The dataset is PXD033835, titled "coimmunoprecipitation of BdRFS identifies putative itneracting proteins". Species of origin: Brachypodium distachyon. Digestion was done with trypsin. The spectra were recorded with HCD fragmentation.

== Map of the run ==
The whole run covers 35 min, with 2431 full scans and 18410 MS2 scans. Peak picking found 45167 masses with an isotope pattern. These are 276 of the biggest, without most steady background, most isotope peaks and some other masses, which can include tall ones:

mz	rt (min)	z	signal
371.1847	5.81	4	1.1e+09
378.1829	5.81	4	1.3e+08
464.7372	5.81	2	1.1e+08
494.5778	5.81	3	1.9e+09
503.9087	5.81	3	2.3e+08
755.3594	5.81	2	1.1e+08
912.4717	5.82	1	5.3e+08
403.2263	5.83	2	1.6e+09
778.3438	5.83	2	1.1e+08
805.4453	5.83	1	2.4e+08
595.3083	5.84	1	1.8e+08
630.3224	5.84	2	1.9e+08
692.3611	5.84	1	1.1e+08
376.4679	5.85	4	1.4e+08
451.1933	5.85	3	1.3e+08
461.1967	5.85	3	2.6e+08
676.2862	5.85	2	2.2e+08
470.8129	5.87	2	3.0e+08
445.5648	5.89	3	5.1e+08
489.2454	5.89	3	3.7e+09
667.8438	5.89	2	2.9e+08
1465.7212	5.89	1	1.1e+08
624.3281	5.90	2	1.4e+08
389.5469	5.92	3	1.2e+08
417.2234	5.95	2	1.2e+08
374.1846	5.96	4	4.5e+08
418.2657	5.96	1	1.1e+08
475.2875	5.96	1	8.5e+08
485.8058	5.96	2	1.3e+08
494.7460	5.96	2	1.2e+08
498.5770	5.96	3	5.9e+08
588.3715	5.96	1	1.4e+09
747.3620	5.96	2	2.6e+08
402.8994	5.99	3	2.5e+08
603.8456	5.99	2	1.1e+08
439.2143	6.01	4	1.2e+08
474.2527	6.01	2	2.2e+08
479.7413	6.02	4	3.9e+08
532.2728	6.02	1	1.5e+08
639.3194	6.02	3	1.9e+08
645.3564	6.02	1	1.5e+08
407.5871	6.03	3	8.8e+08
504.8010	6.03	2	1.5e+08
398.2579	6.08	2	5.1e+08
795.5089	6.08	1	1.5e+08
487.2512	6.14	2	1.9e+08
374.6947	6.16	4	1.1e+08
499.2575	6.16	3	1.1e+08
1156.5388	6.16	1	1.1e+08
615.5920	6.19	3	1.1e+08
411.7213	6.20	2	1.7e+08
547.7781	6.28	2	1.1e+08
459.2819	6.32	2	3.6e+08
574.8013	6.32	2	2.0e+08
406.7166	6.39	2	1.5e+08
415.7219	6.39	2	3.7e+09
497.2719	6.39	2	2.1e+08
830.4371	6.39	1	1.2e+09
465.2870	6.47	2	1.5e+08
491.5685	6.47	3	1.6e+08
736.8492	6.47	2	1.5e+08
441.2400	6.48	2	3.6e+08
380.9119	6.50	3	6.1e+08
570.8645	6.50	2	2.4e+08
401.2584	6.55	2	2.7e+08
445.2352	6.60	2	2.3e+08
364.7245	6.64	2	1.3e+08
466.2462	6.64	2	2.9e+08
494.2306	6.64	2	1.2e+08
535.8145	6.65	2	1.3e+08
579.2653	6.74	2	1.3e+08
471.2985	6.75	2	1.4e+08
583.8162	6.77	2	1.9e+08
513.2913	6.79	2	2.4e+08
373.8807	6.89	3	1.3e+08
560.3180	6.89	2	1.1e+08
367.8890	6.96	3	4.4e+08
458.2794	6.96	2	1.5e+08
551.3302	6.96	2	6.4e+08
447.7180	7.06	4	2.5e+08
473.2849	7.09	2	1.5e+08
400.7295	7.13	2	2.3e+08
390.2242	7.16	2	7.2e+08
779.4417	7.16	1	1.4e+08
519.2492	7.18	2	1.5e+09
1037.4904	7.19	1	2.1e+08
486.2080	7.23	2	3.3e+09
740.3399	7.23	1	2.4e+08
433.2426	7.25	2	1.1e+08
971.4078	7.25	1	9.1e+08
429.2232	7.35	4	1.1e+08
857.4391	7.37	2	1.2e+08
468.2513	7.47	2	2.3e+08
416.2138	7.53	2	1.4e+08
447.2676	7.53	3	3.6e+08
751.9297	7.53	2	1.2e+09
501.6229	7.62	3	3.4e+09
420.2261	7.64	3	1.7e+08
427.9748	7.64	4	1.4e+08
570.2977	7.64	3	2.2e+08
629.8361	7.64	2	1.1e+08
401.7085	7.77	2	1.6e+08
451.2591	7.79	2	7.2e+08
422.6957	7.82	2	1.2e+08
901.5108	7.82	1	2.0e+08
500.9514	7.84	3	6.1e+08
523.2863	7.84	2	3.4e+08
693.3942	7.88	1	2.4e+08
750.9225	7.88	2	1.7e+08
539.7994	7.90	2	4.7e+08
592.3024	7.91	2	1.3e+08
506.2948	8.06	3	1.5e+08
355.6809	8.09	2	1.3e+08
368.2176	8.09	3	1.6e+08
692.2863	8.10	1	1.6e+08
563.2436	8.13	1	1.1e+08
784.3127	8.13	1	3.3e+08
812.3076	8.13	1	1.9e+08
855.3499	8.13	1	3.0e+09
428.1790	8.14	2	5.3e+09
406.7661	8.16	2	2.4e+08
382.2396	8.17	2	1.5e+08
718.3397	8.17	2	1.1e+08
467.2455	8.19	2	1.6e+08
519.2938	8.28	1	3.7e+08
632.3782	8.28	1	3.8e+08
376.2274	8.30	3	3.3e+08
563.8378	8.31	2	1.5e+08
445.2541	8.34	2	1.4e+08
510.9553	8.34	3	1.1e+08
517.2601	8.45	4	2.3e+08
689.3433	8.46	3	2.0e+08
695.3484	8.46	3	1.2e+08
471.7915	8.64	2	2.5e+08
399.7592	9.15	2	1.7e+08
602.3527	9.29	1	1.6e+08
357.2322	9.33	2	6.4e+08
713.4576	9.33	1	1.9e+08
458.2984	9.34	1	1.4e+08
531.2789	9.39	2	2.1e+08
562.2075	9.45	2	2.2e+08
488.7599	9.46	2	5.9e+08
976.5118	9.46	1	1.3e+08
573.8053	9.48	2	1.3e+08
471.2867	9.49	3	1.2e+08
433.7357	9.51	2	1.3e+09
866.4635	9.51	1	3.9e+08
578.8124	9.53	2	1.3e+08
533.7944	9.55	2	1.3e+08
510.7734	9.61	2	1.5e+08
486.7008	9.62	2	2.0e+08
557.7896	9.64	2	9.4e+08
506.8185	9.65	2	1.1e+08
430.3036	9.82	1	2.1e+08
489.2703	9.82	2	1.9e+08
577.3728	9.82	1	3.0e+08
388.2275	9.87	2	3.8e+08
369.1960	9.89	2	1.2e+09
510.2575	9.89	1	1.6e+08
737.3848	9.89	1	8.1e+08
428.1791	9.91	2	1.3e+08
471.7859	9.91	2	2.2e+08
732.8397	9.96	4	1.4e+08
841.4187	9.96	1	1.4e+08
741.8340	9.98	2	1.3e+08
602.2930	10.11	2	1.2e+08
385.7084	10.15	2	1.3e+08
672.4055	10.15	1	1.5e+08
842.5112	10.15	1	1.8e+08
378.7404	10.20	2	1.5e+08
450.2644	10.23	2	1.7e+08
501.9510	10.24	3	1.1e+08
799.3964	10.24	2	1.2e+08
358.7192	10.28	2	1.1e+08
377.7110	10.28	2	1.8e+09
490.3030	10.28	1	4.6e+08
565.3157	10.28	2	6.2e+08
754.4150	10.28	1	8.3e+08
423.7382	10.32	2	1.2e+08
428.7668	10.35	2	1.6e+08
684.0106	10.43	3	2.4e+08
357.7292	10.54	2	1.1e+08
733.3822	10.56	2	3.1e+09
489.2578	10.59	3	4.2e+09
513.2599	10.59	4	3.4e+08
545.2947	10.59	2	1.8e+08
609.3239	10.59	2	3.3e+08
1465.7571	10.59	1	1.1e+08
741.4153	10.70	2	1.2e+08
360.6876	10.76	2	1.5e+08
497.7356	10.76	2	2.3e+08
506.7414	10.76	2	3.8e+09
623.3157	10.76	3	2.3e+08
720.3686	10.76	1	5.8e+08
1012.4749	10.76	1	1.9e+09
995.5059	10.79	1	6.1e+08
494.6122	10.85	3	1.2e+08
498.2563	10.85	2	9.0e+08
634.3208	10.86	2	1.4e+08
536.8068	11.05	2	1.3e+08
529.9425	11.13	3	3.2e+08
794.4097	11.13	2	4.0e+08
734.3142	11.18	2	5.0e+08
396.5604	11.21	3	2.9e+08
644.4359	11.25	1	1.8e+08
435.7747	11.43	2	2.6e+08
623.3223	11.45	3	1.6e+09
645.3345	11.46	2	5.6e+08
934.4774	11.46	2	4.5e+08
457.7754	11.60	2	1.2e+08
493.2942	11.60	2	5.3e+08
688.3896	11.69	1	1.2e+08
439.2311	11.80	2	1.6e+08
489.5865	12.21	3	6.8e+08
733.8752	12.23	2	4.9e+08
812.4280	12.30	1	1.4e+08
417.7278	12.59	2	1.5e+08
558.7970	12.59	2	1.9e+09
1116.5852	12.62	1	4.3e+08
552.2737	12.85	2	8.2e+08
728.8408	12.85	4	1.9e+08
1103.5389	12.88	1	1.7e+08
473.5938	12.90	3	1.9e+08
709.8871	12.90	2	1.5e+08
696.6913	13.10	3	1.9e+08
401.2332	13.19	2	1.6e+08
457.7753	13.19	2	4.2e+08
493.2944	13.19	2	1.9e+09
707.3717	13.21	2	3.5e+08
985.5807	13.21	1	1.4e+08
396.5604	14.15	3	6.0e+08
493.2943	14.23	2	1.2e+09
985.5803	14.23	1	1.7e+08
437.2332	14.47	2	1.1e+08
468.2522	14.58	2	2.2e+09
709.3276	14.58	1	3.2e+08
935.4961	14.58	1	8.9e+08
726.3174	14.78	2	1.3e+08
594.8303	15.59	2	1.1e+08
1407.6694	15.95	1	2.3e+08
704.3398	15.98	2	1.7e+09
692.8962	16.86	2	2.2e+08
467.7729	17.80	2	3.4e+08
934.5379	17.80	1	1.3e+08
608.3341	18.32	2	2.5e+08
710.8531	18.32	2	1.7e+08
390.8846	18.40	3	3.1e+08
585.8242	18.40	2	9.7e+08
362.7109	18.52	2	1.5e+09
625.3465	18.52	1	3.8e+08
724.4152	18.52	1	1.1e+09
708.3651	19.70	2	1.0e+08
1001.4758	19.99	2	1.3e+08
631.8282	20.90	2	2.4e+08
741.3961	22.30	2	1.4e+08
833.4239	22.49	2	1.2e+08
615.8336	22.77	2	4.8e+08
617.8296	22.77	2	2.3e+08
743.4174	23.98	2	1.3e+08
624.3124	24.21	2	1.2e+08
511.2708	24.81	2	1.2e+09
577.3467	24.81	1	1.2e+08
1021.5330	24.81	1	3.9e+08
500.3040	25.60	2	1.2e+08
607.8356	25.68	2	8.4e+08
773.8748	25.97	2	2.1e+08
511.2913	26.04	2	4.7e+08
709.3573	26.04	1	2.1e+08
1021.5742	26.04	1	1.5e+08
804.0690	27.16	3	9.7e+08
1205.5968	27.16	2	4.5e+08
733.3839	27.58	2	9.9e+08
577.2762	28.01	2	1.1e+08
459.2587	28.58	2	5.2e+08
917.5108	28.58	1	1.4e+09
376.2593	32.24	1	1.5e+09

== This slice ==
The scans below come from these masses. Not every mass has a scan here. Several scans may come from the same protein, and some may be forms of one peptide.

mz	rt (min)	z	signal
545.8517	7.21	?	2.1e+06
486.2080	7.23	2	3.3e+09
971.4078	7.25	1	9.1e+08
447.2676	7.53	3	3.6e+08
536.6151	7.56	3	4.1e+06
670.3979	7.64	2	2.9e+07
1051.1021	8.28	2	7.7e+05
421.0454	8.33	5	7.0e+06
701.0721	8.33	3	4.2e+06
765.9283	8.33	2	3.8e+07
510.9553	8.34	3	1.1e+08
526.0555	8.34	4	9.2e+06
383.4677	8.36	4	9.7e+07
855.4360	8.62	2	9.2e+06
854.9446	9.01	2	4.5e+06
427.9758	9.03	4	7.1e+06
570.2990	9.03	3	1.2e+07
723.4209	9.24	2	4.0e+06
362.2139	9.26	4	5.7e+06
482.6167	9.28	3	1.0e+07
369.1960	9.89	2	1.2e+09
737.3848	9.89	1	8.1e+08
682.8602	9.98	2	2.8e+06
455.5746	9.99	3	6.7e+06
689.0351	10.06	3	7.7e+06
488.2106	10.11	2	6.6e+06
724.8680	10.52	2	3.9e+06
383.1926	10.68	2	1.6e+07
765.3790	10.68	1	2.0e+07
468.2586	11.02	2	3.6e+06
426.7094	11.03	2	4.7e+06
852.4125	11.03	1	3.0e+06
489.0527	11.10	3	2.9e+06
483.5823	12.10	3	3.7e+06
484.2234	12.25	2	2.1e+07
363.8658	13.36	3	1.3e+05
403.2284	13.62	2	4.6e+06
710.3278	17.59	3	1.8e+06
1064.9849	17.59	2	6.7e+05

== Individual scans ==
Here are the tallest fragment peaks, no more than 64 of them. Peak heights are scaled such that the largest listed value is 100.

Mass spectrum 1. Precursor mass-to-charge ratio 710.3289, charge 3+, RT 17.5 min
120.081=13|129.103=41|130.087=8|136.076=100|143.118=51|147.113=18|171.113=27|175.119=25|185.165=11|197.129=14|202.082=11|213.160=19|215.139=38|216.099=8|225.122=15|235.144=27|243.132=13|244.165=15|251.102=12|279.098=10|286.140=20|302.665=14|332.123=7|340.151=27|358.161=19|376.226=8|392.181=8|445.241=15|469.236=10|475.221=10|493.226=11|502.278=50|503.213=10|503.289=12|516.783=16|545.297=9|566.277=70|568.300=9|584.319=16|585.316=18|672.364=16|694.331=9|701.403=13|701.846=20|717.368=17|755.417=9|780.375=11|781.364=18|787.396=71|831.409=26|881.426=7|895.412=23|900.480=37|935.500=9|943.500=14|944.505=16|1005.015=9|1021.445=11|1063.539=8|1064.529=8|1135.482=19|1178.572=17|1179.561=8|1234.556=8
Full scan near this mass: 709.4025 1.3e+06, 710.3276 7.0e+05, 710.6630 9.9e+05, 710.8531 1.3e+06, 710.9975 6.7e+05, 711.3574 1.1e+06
Leading candidate: GLDFTKDDENVNSQPFM(ox)R (prob. 99%)
Source protein: Ribulose bisphosphate carboxylase large chain (rbcL, B3TN59)
Matched peaks: 120.081 is F immonium, 143.118 is a2, 171.113 is b2, 175.119 is y1, 286.140 is b3, 502.278 is y4-CH4SO, 566.277 is y4, 694.331 is y5, 717.368 is y6-CH4SO, 781.364 is y6, 831.409 is y7-CH4SO, 895.412 is y7, 1021.445 is b9, 1135.482 is b10, 1234.556 is b11

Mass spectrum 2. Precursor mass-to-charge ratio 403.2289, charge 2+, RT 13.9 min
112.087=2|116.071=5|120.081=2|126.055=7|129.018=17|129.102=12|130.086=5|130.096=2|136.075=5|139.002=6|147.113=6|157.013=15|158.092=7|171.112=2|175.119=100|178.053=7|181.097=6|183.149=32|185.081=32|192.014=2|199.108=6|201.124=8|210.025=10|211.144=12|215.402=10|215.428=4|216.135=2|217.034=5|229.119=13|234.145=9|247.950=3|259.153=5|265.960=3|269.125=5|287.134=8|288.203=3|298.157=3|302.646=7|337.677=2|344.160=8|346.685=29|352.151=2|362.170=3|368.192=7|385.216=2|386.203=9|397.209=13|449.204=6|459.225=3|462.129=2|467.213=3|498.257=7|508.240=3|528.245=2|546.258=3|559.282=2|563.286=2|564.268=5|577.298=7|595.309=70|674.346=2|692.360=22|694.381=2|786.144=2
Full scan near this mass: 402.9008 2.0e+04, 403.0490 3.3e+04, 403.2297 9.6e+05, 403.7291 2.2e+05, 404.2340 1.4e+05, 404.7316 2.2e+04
Leading candidate: IPPTYSK (prob. 99%)
Source protein: Ribulose bisphosphate carboxylase large chain (rbcL, B3TN59)
Matched peaks: 129.102 is y1-H2O, 130.086 is y1-NH3, 136.075 is Y immonium, 147.113 is y1, 183.149 is a2, 211.144 is b2, 216.135 is y2-H2O, 234.145 is y2, 298.157 is y5^2, 337.677 is y6-H2O^2, 344.160 is int(PTY-H2O), 346.685 is y6^2, 352.151 is int(TYS), 362.170 is int(PTY), 397.209 is y3, 449.204 is int(PTYS), 459.225 is int(PPTY), 498.257 is y4, 546.258 is int(PPTYS), 577.298 is y5-H2O, 595.309 is y5, 674.346 is y6-H2O, 692.360 is y6

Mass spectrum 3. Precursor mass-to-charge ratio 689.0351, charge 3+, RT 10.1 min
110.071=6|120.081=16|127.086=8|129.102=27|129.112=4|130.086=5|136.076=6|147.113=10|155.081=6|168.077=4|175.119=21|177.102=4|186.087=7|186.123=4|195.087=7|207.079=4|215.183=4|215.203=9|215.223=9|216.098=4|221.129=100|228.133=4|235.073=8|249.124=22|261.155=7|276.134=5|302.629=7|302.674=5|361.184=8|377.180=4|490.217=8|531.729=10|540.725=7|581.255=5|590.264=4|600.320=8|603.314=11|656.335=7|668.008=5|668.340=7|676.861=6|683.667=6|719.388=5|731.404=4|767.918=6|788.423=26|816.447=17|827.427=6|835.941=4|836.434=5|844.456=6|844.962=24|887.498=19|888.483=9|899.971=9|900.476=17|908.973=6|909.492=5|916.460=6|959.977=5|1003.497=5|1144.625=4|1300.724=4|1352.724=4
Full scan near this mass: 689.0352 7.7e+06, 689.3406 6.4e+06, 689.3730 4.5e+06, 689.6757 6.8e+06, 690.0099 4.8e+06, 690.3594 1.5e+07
Leading candidate: TFQGPPHGIQ(deam)VERDKLNK (prob. 70%) / TFQGPPHGIQVERDKLN(deam)K (prob. 10%) / anything else (prob. 20%)
Too few site-determining ions to place the modification firmly.
Source protein: Ribulose bisphosphate carboxylase large chain (rbcL, B3TN59), if the peptide is right
Matched peaks for the first candidate: 110.071 is H immonium, 120.081 is F immonium, 127.086 is int(GP-CO), 129.102 is y1-H2O, 129.112 is R immonium, 130.086 is y1-NH3, 147.113 is y1, 155.081 is int(GP), 186.087 is int(QG), 195.087 is int(HG), 221.129 is a2, 228.133 is int(LN), 249.124 is b2, 261.155 is y2, 276.134 is int(FQ), 377.180 is b3, 719.388 is y12^2, 767.918 is y13^2, 816.447 is y14^2, 835.941 is y15-H2O^2, 836.434 is y15-NH3^2, 844.962 is y15^2, 899.971 is y16-H2O^2, 900.476 is y16-NH3^2, 908.973 is y16^2, 959.977 is b17^2, 1300.724 is y11

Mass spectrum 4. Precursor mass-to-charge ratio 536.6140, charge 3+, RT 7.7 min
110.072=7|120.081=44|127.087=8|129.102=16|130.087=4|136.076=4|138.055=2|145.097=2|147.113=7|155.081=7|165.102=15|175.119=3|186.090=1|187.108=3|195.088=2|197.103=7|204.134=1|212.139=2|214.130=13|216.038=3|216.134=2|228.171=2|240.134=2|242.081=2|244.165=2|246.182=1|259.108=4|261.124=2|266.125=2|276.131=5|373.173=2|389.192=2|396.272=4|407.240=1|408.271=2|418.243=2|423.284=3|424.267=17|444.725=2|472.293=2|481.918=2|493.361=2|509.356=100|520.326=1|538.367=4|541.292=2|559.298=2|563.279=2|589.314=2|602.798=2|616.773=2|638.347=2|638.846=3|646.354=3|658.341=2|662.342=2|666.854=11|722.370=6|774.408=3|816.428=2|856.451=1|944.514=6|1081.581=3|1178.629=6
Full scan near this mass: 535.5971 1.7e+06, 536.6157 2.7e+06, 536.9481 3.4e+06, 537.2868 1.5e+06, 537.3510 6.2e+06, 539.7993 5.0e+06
Leading candidate: FQGPPHGIQVERDK (prob. 99%)
Source protein: Ribulose bisphosphate carboxylase large chain (rbcL, B3TN59)
Matched peaks: 110.072 is H immonium, 120.081 is F immonium, 129.102 is y1-H2O, 130.087 is y1-NH3, 147.113 is y1, 259.108 is b2-NH3, 276.131 is b2, 389.192 is int(GPPH), 418.243 is y3, 541.292 is y9^2, 638.347 is y11^2, 638.846 is y11^2 13C, 646.354 is y5, 658.341 is y12-NH3^2, 666.854 is y12^2, 722.370 is b13-H2O^2, 774.408 is y6, 816.428 is b8-H2O, 944.514 is y8, 1081.581 is y9, 1178.629 is y10

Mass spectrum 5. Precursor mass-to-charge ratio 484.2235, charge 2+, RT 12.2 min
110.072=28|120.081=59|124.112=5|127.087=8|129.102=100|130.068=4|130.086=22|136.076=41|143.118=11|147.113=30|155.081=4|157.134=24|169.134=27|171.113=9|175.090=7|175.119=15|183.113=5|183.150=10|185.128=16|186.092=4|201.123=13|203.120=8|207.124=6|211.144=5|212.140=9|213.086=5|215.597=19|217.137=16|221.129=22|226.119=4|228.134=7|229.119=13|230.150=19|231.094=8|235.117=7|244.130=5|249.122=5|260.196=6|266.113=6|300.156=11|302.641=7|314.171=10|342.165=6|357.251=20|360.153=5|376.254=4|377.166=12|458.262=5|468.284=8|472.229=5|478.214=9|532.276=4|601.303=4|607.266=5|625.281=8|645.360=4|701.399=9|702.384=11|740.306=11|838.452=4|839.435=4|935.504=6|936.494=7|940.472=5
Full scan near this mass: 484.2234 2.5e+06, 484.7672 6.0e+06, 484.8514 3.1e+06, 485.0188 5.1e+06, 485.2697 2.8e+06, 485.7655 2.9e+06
Leading candidate: GGLDFTKDD (prob. 75%) / anything else (prob. 25%)
Source protein: Ribulose bisphosphate carboxylase large chain (rbcL, B3TN59), if the peptide is right
Matched peaks: 120.081 is F immonium, 228.134 is b3, 231.094 is y4-NH3^2, 377.166 is y3, 478.214 is y4, 607.266 is y5-H2O, 625.281 is y5, 740.306 is y6

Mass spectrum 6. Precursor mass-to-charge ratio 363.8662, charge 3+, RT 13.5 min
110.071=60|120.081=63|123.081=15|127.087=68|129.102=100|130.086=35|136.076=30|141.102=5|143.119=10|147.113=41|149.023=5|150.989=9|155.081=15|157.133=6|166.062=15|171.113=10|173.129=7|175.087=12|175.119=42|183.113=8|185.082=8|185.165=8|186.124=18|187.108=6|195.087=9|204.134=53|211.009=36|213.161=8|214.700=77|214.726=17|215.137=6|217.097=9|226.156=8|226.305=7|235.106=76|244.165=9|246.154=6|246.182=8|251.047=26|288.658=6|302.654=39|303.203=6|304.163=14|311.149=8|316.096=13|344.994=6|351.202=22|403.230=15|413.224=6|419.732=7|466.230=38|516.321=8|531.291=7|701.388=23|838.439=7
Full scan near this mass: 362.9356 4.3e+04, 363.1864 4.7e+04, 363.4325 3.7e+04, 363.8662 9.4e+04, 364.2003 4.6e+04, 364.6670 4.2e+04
Leading candidate: GPPHGIQVER (prob. 99%)
Source protein: Ribulose bisphosphate carboxylase large chain (rbcL, B3TN59)
Matched peaks: 110.071 is H immonium, 127.087 is a2, 155.081 is b2, 175.119 is y1, 304.163 is y2, 351.202 is y6^2, 403.230 is y3, 419.732 is y7^2, 531.291 is y4, 701.388 is y6, 838.439 is y7

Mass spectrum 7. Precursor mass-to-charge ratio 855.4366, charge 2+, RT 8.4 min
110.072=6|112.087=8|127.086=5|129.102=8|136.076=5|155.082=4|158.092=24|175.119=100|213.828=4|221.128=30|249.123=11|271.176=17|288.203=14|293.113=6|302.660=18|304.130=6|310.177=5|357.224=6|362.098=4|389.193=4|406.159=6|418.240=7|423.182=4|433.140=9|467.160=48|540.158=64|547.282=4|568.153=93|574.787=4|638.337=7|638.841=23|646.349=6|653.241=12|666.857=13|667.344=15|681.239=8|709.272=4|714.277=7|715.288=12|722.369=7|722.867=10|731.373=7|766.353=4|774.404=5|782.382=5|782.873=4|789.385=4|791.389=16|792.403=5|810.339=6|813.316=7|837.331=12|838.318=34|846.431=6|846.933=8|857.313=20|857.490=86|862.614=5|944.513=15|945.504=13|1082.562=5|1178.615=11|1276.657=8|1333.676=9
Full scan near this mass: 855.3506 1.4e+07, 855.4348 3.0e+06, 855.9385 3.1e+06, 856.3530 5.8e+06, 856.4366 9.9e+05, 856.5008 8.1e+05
Leading candidate: unidentified

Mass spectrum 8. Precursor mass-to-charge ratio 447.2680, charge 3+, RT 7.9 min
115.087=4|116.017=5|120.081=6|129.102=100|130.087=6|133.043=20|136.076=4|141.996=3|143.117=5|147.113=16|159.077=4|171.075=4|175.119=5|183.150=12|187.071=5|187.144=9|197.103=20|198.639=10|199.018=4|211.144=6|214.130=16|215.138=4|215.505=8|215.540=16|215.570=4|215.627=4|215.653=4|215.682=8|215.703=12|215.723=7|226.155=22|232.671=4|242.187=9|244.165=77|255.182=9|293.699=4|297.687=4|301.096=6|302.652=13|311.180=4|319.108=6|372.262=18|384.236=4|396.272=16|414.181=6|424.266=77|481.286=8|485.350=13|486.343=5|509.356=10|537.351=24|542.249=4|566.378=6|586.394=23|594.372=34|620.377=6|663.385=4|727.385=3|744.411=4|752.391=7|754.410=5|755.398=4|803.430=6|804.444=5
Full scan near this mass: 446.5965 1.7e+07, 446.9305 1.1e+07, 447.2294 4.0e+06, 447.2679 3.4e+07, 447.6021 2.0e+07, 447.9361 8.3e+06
Leading candidate: GRPLLGC(cam)TIKPK (prob. 99%)
Source protein: Ribulose bisphosphate carboxylase large chain (rbcL, B3TN59)
Matched peaks: 129.102 is y1-H2O, 130.087 is y1-NH3, 133.043 is C(cam) immonium, 147.113 is y1, 183.150 is int(PL-CO), 187.144 is int(TI-CO), 197.103 is b2-NH3, 211.144 is int(PL), 214.130 is b2, 215.138 is int(TI), 226.155 is y2-H2O, 242.187 is int(IK), 244.165 is y2, 293.699 is y5^2, 297.687 is b6^2, 301.096 is int(GC(cam)T-H2O), 311.180 is b3, 319.108 is int(GC(cam)T), 372.262 is y3, 396.272 is a4, 424.266 is b4, 485.350 is y4, 509.356 is a5, 537.351 is b5, 566.378 is a6, 586.394 is y5, 594.372 is b6, 754.410 is b7

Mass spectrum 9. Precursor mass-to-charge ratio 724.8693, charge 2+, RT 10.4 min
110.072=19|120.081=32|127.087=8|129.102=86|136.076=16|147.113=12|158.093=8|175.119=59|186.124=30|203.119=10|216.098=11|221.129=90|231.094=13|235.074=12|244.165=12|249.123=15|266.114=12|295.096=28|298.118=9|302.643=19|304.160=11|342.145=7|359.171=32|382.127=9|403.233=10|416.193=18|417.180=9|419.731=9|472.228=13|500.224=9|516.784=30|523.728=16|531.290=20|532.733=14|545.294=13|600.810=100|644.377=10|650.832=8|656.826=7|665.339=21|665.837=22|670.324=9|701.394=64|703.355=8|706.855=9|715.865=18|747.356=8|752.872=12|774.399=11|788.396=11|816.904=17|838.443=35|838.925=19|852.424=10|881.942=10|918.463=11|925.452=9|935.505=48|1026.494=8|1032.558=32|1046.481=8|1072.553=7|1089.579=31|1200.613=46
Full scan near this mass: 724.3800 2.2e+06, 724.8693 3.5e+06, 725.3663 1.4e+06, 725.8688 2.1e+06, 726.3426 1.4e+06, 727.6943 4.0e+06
Compared with scan 6, this peptide measures about 359.15 Da heavier. The peaks in common include that scan's y1, y2, y3, y4, y6 and y7^2.
Leading candidate: TFQ(-nh3)GPPHGIQVER (prob. 90%)
Source protein: Ribulose bisphosphate carboxylase large chain (rbcL, B3TN59)
Matched peaks: 110.072 is H immonium, 120.081 is F immonium, 158.093 is y1-NH3, 175.119 is y1, 221.129 is a2, 249.123 is b2, 266.114 is int(Q(-nh3)GP), 304.160 is y2, 342.145 is b3-H2O, 403.233 is y3, 417.180 is b4, 419.731 is y7^2, 516.784 is y9^2, 531.290 is y4, 545.294 is y10^2, 600.810 is y11^2, 644.377 is y5, 665.339 is y12-H2O^2, 665.837 is y12-NH3^2, 701.394 is y6, 715.865 is prec-H2O^2, 935.505 is y8, 1032.558 is y9, 1072.553 is y10-NH3, 1089.579 is y10, 1200.613 is y11

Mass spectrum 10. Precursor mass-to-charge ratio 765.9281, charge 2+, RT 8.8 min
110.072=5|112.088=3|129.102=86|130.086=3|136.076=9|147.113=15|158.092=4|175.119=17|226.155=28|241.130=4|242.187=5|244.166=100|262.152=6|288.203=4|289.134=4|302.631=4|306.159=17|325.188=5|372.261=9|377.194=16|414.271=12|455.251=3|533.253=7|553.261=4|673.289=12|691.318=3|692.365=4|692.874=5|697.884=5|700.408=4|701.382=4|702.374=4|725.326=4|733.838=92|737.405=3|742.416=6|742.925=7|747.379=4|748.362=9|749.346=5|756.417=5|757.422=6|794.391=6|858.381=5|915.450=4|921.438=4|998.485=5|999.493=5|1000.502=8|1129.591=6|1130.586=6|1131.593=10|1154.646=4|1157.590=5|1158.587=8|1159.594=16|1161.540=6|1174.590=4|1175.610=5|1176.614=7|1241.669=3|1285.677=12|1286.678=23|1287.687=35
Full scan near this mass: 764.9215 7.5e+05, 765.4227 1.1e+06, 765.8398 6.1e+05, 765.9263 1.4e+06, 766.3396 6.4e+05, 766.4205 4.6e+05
Compared with scan 8, the neutral mass is about 191.06 Da heavier. Shared peaks include that scan's y1, y2 and y3.
Leading candidate: YGRPLLGC(cam)T(fo)IKPK (prob. 75%) / anything else (prob. 25%)
Source protein: Ribulose bisphosphate carboxylase large chain (rbcL, B3TN59), if the peptide is right
Matched peaks: 112.088 is R-NH3 immonium, 129.102 is y1-H2O, 130.086 is y1-NH3, 136.076 is Y immonium, 147.113 is y1, 226.155 is y2-H2O, 244.166 is y2, 372.261 is y3, 377.194 is b3, 692.874 is b12^2, 700.408 is b6, 1131.593 is a10, 1159.594 is b10, 1287.687 is b11

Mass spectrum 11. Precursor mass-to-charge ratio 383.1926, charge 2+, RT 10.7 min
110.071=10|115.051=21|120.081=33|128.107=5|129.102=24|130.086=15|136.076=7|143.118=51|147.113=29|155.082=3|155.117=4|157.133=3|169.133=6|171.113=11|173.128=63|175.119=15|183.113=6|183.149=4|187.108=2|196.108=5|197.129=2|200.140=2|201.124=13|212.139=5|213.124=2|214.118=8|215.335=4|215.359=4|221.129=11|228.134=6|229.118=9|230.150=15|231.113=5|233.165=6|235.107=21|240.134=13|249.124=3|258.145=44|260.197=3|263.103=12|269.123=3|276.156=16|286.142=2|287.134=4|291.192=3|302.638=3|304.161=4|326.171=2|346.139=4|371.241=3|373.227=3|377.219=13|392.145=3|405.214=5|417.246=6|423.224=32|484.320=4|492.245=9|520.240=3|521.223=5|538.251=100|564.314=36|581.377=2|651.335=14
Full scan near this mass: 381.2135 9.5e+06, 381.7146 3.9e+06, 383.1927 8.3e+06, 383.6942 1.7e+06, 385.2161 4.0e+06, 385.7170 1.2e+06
Leading candidate: GGLDFT(fo)K (prob. 90%)
Source protein: Ribulose bisphosphate carboxylase large chain (rbcL, B3TN59)
Matched peaks: 115.051 is b2, 120.081 is F immonium, 129.102 is y1-H2O, 130.086 is y1-NH3, 143.118 is int(GL-CO), 147.113 is y1, 171.113 is int(GL), 200.140 is a3, 201.124 is int(LD-CO), 228.134 is b3, 229.118 is int(LD), 235.107 is int(DF-CO), 258.145 is y2-H2O, 263.103 is int(DF), 276.156 is y2, 286.142 is int(GLD), 326.171 is y5^2, 392.145 is int(DFT(fo)), 405.214 is y3-H2O, 423.224 is y3, 520.240 is y4-H2O, 521.223 is y4-NH3, 538.251 is y4, 651.335 is y5

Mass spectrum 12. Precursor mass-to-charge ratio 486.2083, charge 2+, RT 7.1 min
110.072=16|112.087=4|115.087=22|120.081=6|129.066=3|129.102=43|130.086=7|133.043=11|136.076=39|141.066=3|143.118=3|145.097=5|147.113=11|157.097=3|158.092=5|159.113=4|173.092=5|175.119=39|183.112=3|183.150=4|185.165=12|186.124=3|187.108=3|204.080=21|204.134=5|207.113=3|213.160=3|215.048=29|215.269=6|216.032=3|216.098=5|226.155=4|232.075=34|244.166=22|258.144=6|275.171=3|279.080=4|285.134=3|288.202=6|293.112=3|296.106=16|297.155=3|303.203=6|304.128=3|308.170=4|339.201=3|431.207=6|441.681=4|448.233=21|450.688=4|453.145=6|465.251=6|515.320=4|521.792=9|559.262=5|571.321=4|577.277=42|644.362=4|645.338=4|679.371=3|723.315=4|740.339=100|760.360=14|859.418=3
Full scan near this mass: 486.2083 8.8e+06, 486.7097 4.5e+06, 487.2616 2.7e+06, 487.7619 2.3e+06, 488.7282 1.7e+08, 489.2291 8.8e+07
Leading candidate: AC(cam)YEC(cam)LR (prob. 99%)
Source protein: Ribulose bisphosphate carboxylase large chain (rbcL, B3TN59)
Matched peaks: 112.087 is R-NH3 immonium, 133.043 is C(cam) immonium, 136.076 is Y immonium, 158.092 is y1-NH3, 175.119 is y1, 204.080 is a2, 232.075 is b2, 288.202 is y2, 293.112 is int(YE), 431.207 is y3-NH3, 441.681 is y6-H2O^2, 448.233 is y3, 450.688 is y6^2, 453.145 is int(C(cam)YE), 559.262 is y4-H2O, 577.277 is y4, 723.315 is y5-NH3, 740.339 is y5

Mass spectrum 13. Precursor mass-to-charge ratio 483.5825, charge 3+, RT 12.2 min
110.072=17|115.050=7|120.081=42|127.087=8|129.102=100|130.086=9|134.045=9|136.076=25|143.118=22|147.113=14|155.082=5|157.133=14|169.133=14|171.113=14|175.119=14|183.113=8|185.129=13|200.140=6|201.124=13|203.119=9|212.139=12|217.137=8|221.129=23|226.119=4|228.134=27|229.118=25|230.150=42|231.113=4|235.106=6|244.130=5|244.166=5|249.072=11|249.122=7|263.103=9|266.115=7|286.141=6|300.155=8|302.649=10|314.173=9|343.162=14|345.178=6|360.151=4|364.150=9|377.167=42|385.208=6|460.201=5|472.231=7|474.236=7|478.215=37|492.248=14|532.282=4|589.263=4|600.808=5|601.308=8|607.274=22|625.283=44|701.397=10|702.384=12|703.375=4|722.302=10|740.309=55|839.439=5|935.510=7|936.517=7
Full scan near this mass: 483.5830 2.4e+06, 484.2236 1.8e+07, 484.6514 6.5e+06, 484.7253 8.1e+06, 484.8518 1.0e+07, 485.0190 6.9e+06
Leading candidate: TFQ(-nh3)GPPHGIQVER (prob. 30%) / anything else (prob. 70%)
Source protein: Ribulose bisphosphate carboxylase large chain (rbcL, B3TN59), if the peptide is right
Matched peaks: 110.072 is H immonium, 120.081 is F immonium, 175.119 is y1, 221.129 is a2, 231.113 is b2-H2O, 249.122 is b2, 314.173 is y5-NH3^2, 360.151 is b3, 600.808 is y11^2, 701.397 is y6, 935.510 is y8, 936.517 is y8 13C

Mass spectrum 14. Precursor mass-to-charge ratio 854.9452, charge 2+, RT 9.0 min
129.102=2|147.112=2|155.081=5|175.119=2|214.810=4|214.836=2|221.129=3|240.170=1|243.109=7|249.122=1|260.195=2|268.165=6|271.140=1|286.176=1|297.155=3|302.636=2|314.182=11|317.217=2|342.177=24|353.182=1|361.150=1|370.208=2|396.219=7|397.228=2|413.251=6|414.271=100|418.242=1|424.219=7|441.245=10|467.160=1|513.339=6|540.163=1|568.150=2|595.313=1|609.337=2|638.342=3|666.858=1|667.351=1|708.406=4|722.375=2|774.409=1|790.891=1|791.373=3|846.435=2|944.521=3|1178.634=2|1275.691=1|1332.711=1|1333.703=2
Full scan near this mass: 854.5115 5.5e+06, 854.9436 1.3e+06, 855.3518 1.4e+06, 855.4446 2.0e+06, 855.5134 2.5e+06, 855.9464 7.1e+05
Relative to scan 4, this peptide measures about 101.06 Da heavier. Shared peaks include that scan's y1, y3, y6, y8, y10, y11^2 and y12^2.
Leading candidate: TFQGPPHGIQVERDK (prob. 90%)
Source protein: Ribulose bisphosphate carboxylase large chain (rbcL, B3TN59)
Matched peaks: 129.102 is y1-H2O, 147.112 is y1, 221.129 is a2, 249.122 is b2, 418.242 is y3, 638.342 is y11^2, 666.858 is y12^2, 722.375 is y13-NH3^2, 774.409 is y6, 846.435 is prec-NH3^2, 944.521 is y8, 1178.634 is y10, 1275.691 is y11, 1332.711 is y12

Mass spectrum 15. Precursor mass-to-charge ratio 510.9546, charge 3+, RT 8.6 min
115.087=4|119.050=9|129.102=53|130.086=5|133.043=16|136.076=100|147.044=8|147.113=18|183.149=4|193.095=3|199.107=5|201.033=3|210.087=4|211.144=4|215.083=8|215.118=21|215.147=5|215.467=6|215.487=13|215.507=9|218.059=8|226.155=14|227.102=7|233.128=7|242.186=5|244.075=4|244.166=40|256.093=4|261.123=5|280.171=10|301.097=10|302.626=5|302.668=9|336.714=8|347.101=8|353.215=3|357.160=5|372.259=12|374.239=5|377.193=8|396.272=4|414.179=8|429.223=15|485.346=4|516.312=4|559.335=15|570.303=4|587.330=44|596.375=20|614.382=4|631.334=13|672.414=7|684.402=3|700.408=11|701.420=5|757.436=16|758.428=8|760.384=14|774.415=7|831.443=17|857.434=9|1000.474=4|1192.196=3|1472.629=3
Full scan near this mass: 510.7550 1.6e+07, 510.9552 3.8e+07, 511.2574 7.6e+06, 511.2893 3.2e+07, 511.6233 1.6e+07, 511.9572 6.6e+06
Against scan 8, this peptide measures about 191.06 Da heavier. Shared peaks include scan 8's y1, y2, y3 and y4.
Leading candidate: YGRPLLGC(cam)T(fo)IKPK (prob. 90%)
Source protein: Ribulose bisphosphate carboxylase large chain (rbcL, B3TN59)
Matched peaks: 129.102 is y1-H2O, 130.086 is y1-NH3, 133.043 is C(cam) immonium, 136.076 is Y immonium, 147.113 is y1, 183.149 is int(PL-CO), 193.095 is a2, 211.144 is int(PL), 218.059 is int(GC(cam)), 226.155 is y2-H2O, 242.186 is int(IK), 244.166 is y2, 347.101 is int(GC(cam)T(fo)), 372.259 is y3, 377.193 is b3, 485.346 is y4, 559.335 is a5, 570.303 is b5-NH3, 587.330 is b5, 596.375 is y5-H2O, 614.382 is y5, 684.402 is y12^2, 700.408 is b6, 757.436 is b7, 774.415 is y6, 831.443 is y7

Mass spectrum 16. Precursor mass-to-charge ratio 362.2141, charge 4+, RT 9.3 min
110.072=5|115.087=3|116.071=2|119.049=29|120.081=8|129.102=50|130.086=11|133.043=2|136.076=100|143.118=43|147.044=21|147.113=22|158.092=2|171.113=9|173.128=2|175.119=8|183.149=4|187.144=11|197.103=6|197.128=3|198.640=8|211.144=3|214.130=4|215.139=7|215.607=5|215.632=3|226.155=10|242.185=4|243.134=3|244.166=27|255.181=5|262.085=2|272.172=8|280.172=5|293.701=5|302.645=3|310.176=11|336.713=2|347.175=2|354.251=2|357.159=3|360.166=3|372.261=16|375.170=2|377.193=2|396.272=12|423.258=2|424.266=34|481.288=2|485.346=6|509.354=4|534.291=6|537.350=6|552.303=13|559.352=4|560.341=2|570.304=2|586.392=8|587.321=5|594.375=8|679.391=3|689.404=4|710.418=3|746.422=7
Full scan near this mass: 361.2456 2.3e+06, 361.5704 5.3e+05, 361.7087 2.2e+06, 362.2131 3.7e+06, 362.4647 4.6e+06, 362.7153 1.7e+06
Compared with scan 15, this peptide measures about 85.01 Da lighter. Shared peaks include scan 15's b3, y1, y2, y3 and y4. Moved by the same mass: scan 15's y6 to 689.404, y7 to 746.422.
Leading candidate: YGRPLLGCTIKPK (prob. 99%)
Source protein: Ribulose bisphosphate carboxylase large chain (rbcL, B3TN59)
Matched peaks: 129.102 is y1-H2O, 130.086 is y1-NH3, 136.076 is Y immonium, 147.113 is y1, 226.155 is y2-H2O, 244.166 is y2, 262.085 is int(GCT), 293.701 is y5^2, 354.251 is y3-H2O, 360.166 is b3-NH3, 372.261 is y3, 375.170 is int(LGCT), 377.193 is b3, 424.266 is int(GRPL), 485.346 is y4, 570.304 is b5-NH3, 586.392 is y5, 689.404 is y6, 746.422 is y7

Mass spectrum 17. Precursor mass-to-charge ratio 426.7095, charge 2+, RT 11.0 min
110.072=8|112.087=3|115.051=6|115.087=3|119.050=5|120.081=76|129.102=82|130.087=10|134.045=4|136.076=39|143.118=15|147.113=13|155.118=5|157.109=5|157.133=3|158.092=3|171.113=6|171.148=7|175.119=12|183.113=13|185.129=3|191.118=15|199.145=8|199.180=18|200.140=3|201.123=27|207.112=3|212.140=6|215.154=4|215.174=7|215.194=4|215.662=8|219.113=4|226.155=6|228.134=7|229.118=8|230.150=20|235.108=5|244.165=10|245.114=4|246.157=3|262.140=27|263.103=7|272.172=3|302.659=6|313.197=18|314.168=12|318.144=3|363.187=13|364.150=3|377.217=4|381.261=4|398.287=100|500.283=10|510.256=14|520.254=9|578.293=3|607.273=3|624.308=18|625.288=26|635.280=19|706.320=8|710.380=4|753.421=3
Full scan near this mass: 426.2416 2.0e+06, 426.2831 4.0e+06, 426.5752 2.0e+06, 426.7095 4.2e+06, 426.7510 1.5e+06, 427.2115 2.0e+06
Compared with scan 11, the neutral mass is about 87.03 Da heavier. Recurring here: that scan's b2 and b3. Shifted by that mass: scan 11's y2 to 363.187 (y3 here), y3 to 510.256 (y4 here), y4 to 625.288 (y5 here).
Leading candidate: GGLDFTKD (prob. 99%)
Source protein: Ribulose bisphosphate carboxylase large chain (rbcL, B3TN59)
Matched peaks: 115.051 is b2, 120.081 is F immonium, 134.045 is y1, 200.140 is a3, 228.134 is b3, 245.114 is y2-NH3, 262.140 is y2, 363.187 is y3, 364.150 is int(DFT), 377.217 is int(FTK), 510.256 is y4, 607.273 is y5-H2O, 625.288 is y5

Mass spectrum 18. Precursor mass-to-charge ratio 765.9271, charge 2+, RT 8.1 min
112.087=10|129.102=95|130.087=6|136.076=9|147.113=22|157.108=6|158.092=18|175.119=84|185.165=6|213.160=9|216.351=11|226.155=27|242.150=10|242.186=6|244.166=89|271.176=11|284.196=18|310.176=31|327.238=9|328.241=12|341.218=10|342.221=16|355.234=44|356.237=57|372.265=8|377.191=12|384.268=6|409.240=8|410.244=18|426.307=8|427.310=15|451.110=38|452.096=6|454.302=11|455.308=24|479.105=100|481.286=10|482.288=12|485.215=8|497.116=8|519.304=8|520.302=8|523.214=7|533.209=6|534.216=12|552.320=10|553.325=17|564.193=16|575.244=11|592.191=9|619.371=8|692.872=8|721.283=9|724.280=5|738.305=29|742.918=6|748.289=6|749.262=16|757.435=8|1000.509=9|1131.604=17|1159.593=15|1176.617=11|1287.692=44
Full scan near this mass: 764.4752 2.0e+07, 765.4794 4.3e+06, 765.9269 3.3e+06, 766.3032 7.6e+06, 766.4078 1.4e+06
Leading candidate: YGRPLLGC(cam)T(fo)IKPK (prob. 35%) / anything else (prob. 65%)
Source protein: Ribulose bisphosphate carboxylase large chain (rbcL, B3TN59), if the peptide is right
Matched peaks: 112.087 is R-NH3 immonium, 129.102 is y1-H2O, 130.087 is y1-NH3, 136.076 is Y immonium, 147.113 is y1, 226.155 is y2-H2O, 244.166 is y2, 284.196 is int(LLG), 355.234 is y3-NH3, 372.265 is y3, 377.191 is b3, 520.302 is y9-H2O^2, 692.872 is b12^2, 757.435 is b7, 1131.604 is a10, 1159.593 is b10, 1287.692 is b11

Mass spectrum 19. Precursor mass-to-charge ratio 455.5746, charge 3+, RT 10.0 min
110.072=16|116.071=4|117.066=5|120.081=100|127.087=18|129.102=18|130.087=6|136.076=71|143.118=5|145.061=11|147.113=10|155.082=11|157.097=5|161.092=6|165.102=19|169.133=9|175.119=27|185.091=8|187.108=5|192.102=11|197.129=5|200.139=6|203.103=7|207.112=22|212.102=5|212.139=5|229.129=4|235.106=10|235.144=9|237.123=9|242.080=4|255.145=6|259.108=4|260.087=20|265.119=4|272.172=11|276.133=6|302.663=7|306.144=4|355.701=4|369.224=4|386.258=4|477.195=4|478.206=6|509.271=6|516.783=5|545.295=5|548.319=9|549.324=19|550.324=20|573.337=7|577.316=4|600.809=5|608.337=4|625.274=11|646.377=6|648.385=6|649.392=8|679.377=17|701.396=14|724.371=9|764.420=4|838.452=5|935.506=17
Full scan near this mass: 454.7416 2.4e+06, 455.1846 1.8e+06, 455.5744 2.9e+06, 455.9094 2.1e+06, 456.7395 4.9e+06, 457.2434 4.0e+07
Against scan 4, this peptide measures about 243.12 Da lighter. The peaks in common include that scan's b2. Shifted by that mass, divided by the ion's charge: that scan's y3 to 175.119 (y1 here), y8 to 701.396 (y6 here), y9 to 838.452 (y7 here), y10 to 935.506 (y8 here), y11^2 to 516.783 (y9^2 here).
Leading candidate: FQGPPHGIQVER (prob. 99%)
Source protein: Ribulose bisphosphate carboxylase large chain (rbcL, B3TN59)
Matched peaks: 110.072 is H immonium, 120.081 is F immonium, 175.119 is y1, 259.108 is b2-NH3, 276.133 is b2, 516.783 is y9^2, 545.295 is y10^2, 600.809 is y11-NH3^2, 701.396 is y6, 838.452 is y7, 935.506 is y8

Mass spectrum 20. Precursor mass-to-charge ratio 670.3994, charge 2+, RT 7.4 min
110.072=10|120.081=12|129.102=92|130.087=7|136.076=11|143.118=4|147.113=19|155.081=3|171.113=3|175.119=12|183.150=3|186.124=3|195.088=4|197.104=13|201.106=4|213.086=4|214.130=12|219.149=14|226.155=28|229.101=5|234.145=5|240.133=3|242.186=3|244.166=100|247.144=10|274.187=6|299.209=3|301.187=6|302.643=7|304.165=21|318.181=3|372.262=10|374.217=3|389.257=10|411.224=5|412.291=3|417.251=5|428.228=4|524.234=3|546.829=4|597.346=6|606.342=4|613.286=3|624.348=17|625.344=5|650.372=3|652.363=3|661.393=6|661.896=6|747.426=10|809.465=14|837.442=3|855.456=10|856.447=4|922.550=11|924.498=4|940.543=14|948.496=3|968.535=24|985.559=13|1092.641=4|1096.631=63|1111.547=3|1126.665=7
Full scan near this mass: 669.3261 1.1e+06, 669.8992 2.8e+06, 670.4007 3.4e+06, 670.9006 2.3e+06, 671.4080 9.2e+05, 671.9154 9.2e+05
Same neutral mass as scan 8, in a different charge state and at about the same time. Shared peaks include scan 8's b2, y1, y2 and y3.
Leading candidate: GRPLLGC(cam)TIKPK (prob. 80%) / anything else (prob. 20%)
Source protein: Ribulose bisphosphate carboxylase large chain (rbcL, B3TN59), if the peptide is right
Matched peaks: 129.102 is y1-H2O, 130.087 is y1-NH3, 143.118 is int(LG-CO), 147.113 is y1, 171.113 is int(LG), 197.104 is b2-NH3, 214.130 is b2, 226.155 is y2-H2O, 242.186 is int(IK), 244.166 is y2, 372.262 is y3, 428.228 is b8^2, 597.346 is b11^2, 661.393 is prec-H2O^2, 661.896 is prec-H2O^2 13C, 837.442 is b8-H2O, 855.456 is b8, 940.543 is a9, 968.535 is b9, 1096.631 is b10, 1126.665 is y10

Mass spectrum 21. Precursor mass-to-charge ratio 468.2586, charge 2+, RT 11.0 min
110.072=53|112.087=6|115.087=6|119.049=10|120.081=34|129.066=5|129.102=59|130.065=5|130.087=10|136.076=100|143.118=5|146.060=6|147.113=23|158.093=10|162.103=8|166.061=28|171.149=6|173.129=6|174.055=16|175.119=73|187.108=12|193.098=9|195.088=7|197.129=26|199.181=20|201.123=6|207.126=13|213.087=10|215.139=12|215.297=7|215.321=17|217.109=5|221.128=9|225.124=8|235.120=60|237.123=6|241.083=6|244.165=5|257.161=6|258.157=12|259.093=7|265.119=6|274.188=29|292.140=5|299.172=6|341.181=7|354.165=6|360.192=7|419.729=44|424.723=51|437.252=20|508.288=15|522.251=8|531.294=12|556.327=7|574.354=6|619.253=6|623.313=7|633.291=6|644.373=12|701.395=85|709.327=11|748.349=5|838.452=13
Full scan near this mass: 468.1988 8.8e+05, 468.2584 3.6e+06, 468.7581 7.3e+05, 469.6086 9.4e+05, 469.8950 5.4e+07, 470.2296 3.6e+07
Compared with scan 6, this peptide measures about 154.07 Da lighter. Recurring here: that scan's y1, y4, y6, y7 and y7^2.
Leading candidate: PHGIQVER (prob. 98%)
Source protein: Ribulose bisphosphate carboxylase large chain (rbcL, B3TN59)
Matched peaks: 110.072 is H immonium, 112.087 is R-NH3 immonium, 158.093 is y1-NH3, 175.119 is y1, 207.126 is a2, 217.109 is b2-H2O, 235.120 is b2, 292.140 is b3, 299.172 is int(GIQ), 419.729 is y7^2, 531.294 is y4, 644.373 is y5, 701.395 is y6, 838.452 is y7

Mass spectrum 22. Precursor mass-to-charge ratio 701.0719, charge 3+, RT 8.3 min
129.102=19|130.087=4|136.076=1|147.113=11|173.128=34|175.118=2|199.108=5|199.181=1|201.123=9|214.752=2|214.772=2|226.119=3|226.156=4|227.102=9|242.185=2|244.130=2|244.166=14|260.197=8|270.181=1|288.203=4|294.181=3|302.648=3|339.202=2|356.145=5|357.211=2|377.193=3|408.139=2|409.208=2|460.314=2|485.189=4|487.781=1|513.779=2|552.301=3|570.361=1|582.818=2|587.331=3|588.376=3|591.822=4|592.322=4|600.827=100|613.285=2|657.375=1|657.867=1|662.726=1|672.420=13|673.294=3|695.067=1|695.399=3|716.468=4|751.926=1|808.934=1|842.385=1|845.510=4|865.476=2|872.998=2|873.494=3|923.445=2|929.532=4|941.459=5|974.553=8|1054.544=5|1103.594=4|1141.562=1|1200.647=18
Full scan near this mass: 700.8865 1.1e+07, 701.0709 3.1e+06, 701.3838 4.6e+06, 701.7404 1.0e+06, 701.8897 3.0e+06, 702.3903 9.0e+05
Leading candidate: DKLNKYGRPLLGC(cam)TIKPK (prob. 90%)
Source protein: Ribulose bisphosphate carboxylase large chain (rbcL, B3TN59)
Matched peaks: 129.102 is y1-H2O, 130.087 is y1-NH3, 136.076 is Y immonium, 147.113 is y1, 226.119 is b2-H2O, 226.156 is y2-H2O, 227.102 is b2-NH3, 244.130 is b2, 244.166 is y2, 339.202 is b3-H2O, 357.211 is b3, 662.726 is y17^3, 695.067 is prec-H2O^3, 695.399 is prec-NH3^3, 751.926 is y13^2, 808.934 is b14^2, 865.476 is b15^2, 872.998 is y15^2, 873.494 is y15^2 13C, 929.532 is b16^2
Probably mixed in: SLPEEEKQTVLK/2 at m/z 700.89, with 201.123 is b2, 260.197 is y2, 460.314 is y4, 588.376 is y5, 716.468 is y6, 845.510 is y7, 941.459 is b8, 974.553 is y8, 1103.594 is y9, 1200.647 is y10

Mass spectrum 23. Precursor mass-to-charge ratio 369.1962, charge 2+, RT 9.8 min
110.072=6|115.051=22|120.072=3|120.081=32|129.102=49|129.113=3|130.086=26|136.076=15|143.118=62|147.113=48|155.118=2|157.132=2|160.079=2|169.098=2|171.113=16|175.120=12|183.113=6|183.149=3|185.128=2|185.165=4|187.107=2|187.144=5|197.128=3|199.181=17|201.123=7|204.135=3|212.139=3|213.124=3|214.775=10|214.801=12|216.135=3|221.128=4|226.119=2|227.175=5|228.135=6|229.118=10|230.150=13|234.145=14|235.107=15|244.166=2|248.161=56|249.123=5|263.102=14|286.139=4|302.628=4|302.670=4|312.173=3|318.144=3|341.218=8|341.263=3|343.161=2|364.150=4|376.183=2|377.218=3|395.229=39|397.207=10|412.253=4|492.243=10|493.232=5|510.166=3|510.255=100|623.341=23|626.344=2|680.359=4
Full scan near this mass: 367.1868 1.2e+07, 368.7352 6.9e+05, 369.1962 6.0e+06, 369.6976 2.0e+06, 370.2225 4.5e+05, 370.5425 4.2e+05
Compared with scan 11, the neutral mass is about 27.99 Da lighter. Recurring here: that scan's b2, b3 and y1. Moved by the same mass, divided by the ion's charge: scan 11's y2 to 248.161, y3 to 395.229, y4 to 510.255, y5 to 623.341, y5^2 to 312.173.
Leading candidate: GGLDFTK (prob. 99%)
Source protein: Ribulose bisphosphate carboxylase large chain (rbcL, B3TN59)
Matched peaks: 115.051 is b2, 120.081 is F immonium, 129.102 is y1-H2O, 130.086 is y1-NH3, 143.118 is int(GL-CO), 147.113 is y1, 171.113 is int(GL), 201.123 is int(LD-CO), 221.128 is int(FT-CO), 228.135 is b3, 229.118 is int(LD), 230.150 is y2-H2O, 235.107 is int(DF-CO), 248.161 is y2, 249.123 is int(FT), 263.102 is int(DF), 286.139 is int(GLD), 312.173 is y5^2, 343.161 is b4, 364.150 is int(DFT), 377.218 is y3-H2O, 395.229 is y3, 492.243 is y4-H2O, 493.232 is y4-NH3, 510.255 is y4, 623.341 is y5, 680.359 is y6

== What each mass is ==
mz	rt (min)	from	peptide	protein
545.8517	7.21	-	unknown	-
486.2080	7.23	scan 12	AC(cam)YEC(cam)LR	rbcL
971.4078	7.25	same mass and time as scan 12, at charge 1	AC(cam)YEC(cam)LR	rbcL
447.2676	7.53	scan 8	GRPLLGC(cam)TIKPK	rbcL
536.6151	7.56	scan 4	FQGPPHGIQVERDK	rbcL
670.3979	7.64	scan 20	GRPLLGC(cam)TIKPK (uncertain)	rbcL, if the peptide is right
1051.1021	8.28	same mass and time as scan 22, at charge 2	DKLNKYGRPLLGC(cam)TIKPK	rbcL
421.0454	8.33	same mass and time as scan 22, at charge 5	DKLNKYGRPLLGC(cam)TIKPK	rbcL
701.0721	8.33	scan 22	DKLNKYGRPLLGC(cam)TIKPK	rbcL
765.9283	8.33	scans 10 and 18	YGRPLLGC(cam)T(fo)IKPK (uncertain)	rbcL, if the peptide is right
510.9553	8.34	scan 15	YGRPLLGC(cam)T(fo)IKPK	rbcL
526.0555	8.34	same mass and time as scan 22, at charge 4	DKLNKYGRPLLGC(cam)TIKPK	rbcL
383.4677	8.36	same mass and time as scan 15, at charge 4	YGRPLLGC(cam)T(fo)IKPK	rbcL
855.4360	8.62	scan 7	unknown	-
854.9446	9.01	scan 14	TFQGPPHGIQVERDK	rbcL
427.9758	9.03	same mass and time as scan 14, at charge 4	TFQGPPHGIQVERDK	rbcL
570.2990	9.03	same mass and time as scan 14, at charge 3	TFQGPPHGIQVERDK	rbcL
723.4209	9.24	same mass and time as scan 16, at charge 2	YGRPLLGCTIKPK	rbcL
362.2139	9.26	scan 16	YGRPLLGCTIKPK	rbcL
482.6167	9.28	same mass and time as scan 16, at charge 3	YGRPLLGCTIKPK	rbcL
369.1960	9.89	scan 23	GGLDFTK	rbcL
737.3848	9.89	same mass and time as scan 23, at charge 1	GGLDFTK	rbcL
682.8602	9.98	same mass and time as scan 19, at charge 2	FQGPPHGIQVER	rbcL
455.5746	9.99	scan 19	FQGPPHGIQVER	rbcL
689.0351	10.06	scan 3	TFQGPPHGIQ(deam)VERDKLNK (uncertain)	rbcL, if the peptide is right
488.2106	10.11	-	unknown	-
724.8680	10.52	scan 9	TFQ(-nh3)GPPHGIQVER	rbcL
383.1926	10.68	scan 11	GGLDFT(fo)K	rbcL
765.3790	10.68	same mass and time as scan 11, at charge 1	GGLDFT(fo)K	rbcL
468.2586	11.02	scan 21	PHGIQVER	rbcL
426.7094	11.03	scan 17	GGLDFTKD	rbcL
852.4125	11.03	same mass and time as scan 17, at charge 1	GGLDFTKD	rbcL
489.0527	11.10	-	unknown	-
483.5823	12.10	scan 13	TFQ(-nh3)GPPHGIQVER (only a guess)	rbcL, if the peptide is right
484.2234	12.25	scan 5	GGLDFTKDD (uncertain)	rbcL, if the peptide is right
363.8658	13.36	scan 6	GPPHGIQVER	rbcL
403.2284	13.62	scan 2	IPPTYSK	rbcL
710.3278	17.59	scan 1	GLDFTKDDENVNSQPFM(ox)R	rbcL
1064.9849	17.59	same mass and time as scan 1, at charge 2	GLDFTKDDENVNSQPFM(ox)R	rbcL

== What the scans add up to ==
- Scans 1, 2, 4, 6, 8, 9, 11, 12, 14, 15, 16, 17, 19, 21, 22 and 23: 14 peptides of Ribulose bisphosphate carboxylase large chain (rbcL, B3TN59). These scans cover residues 140-177 and 188-213 of its 476 residues. Scans 3, 5, 10, 13, 18 and 20 may belong here too.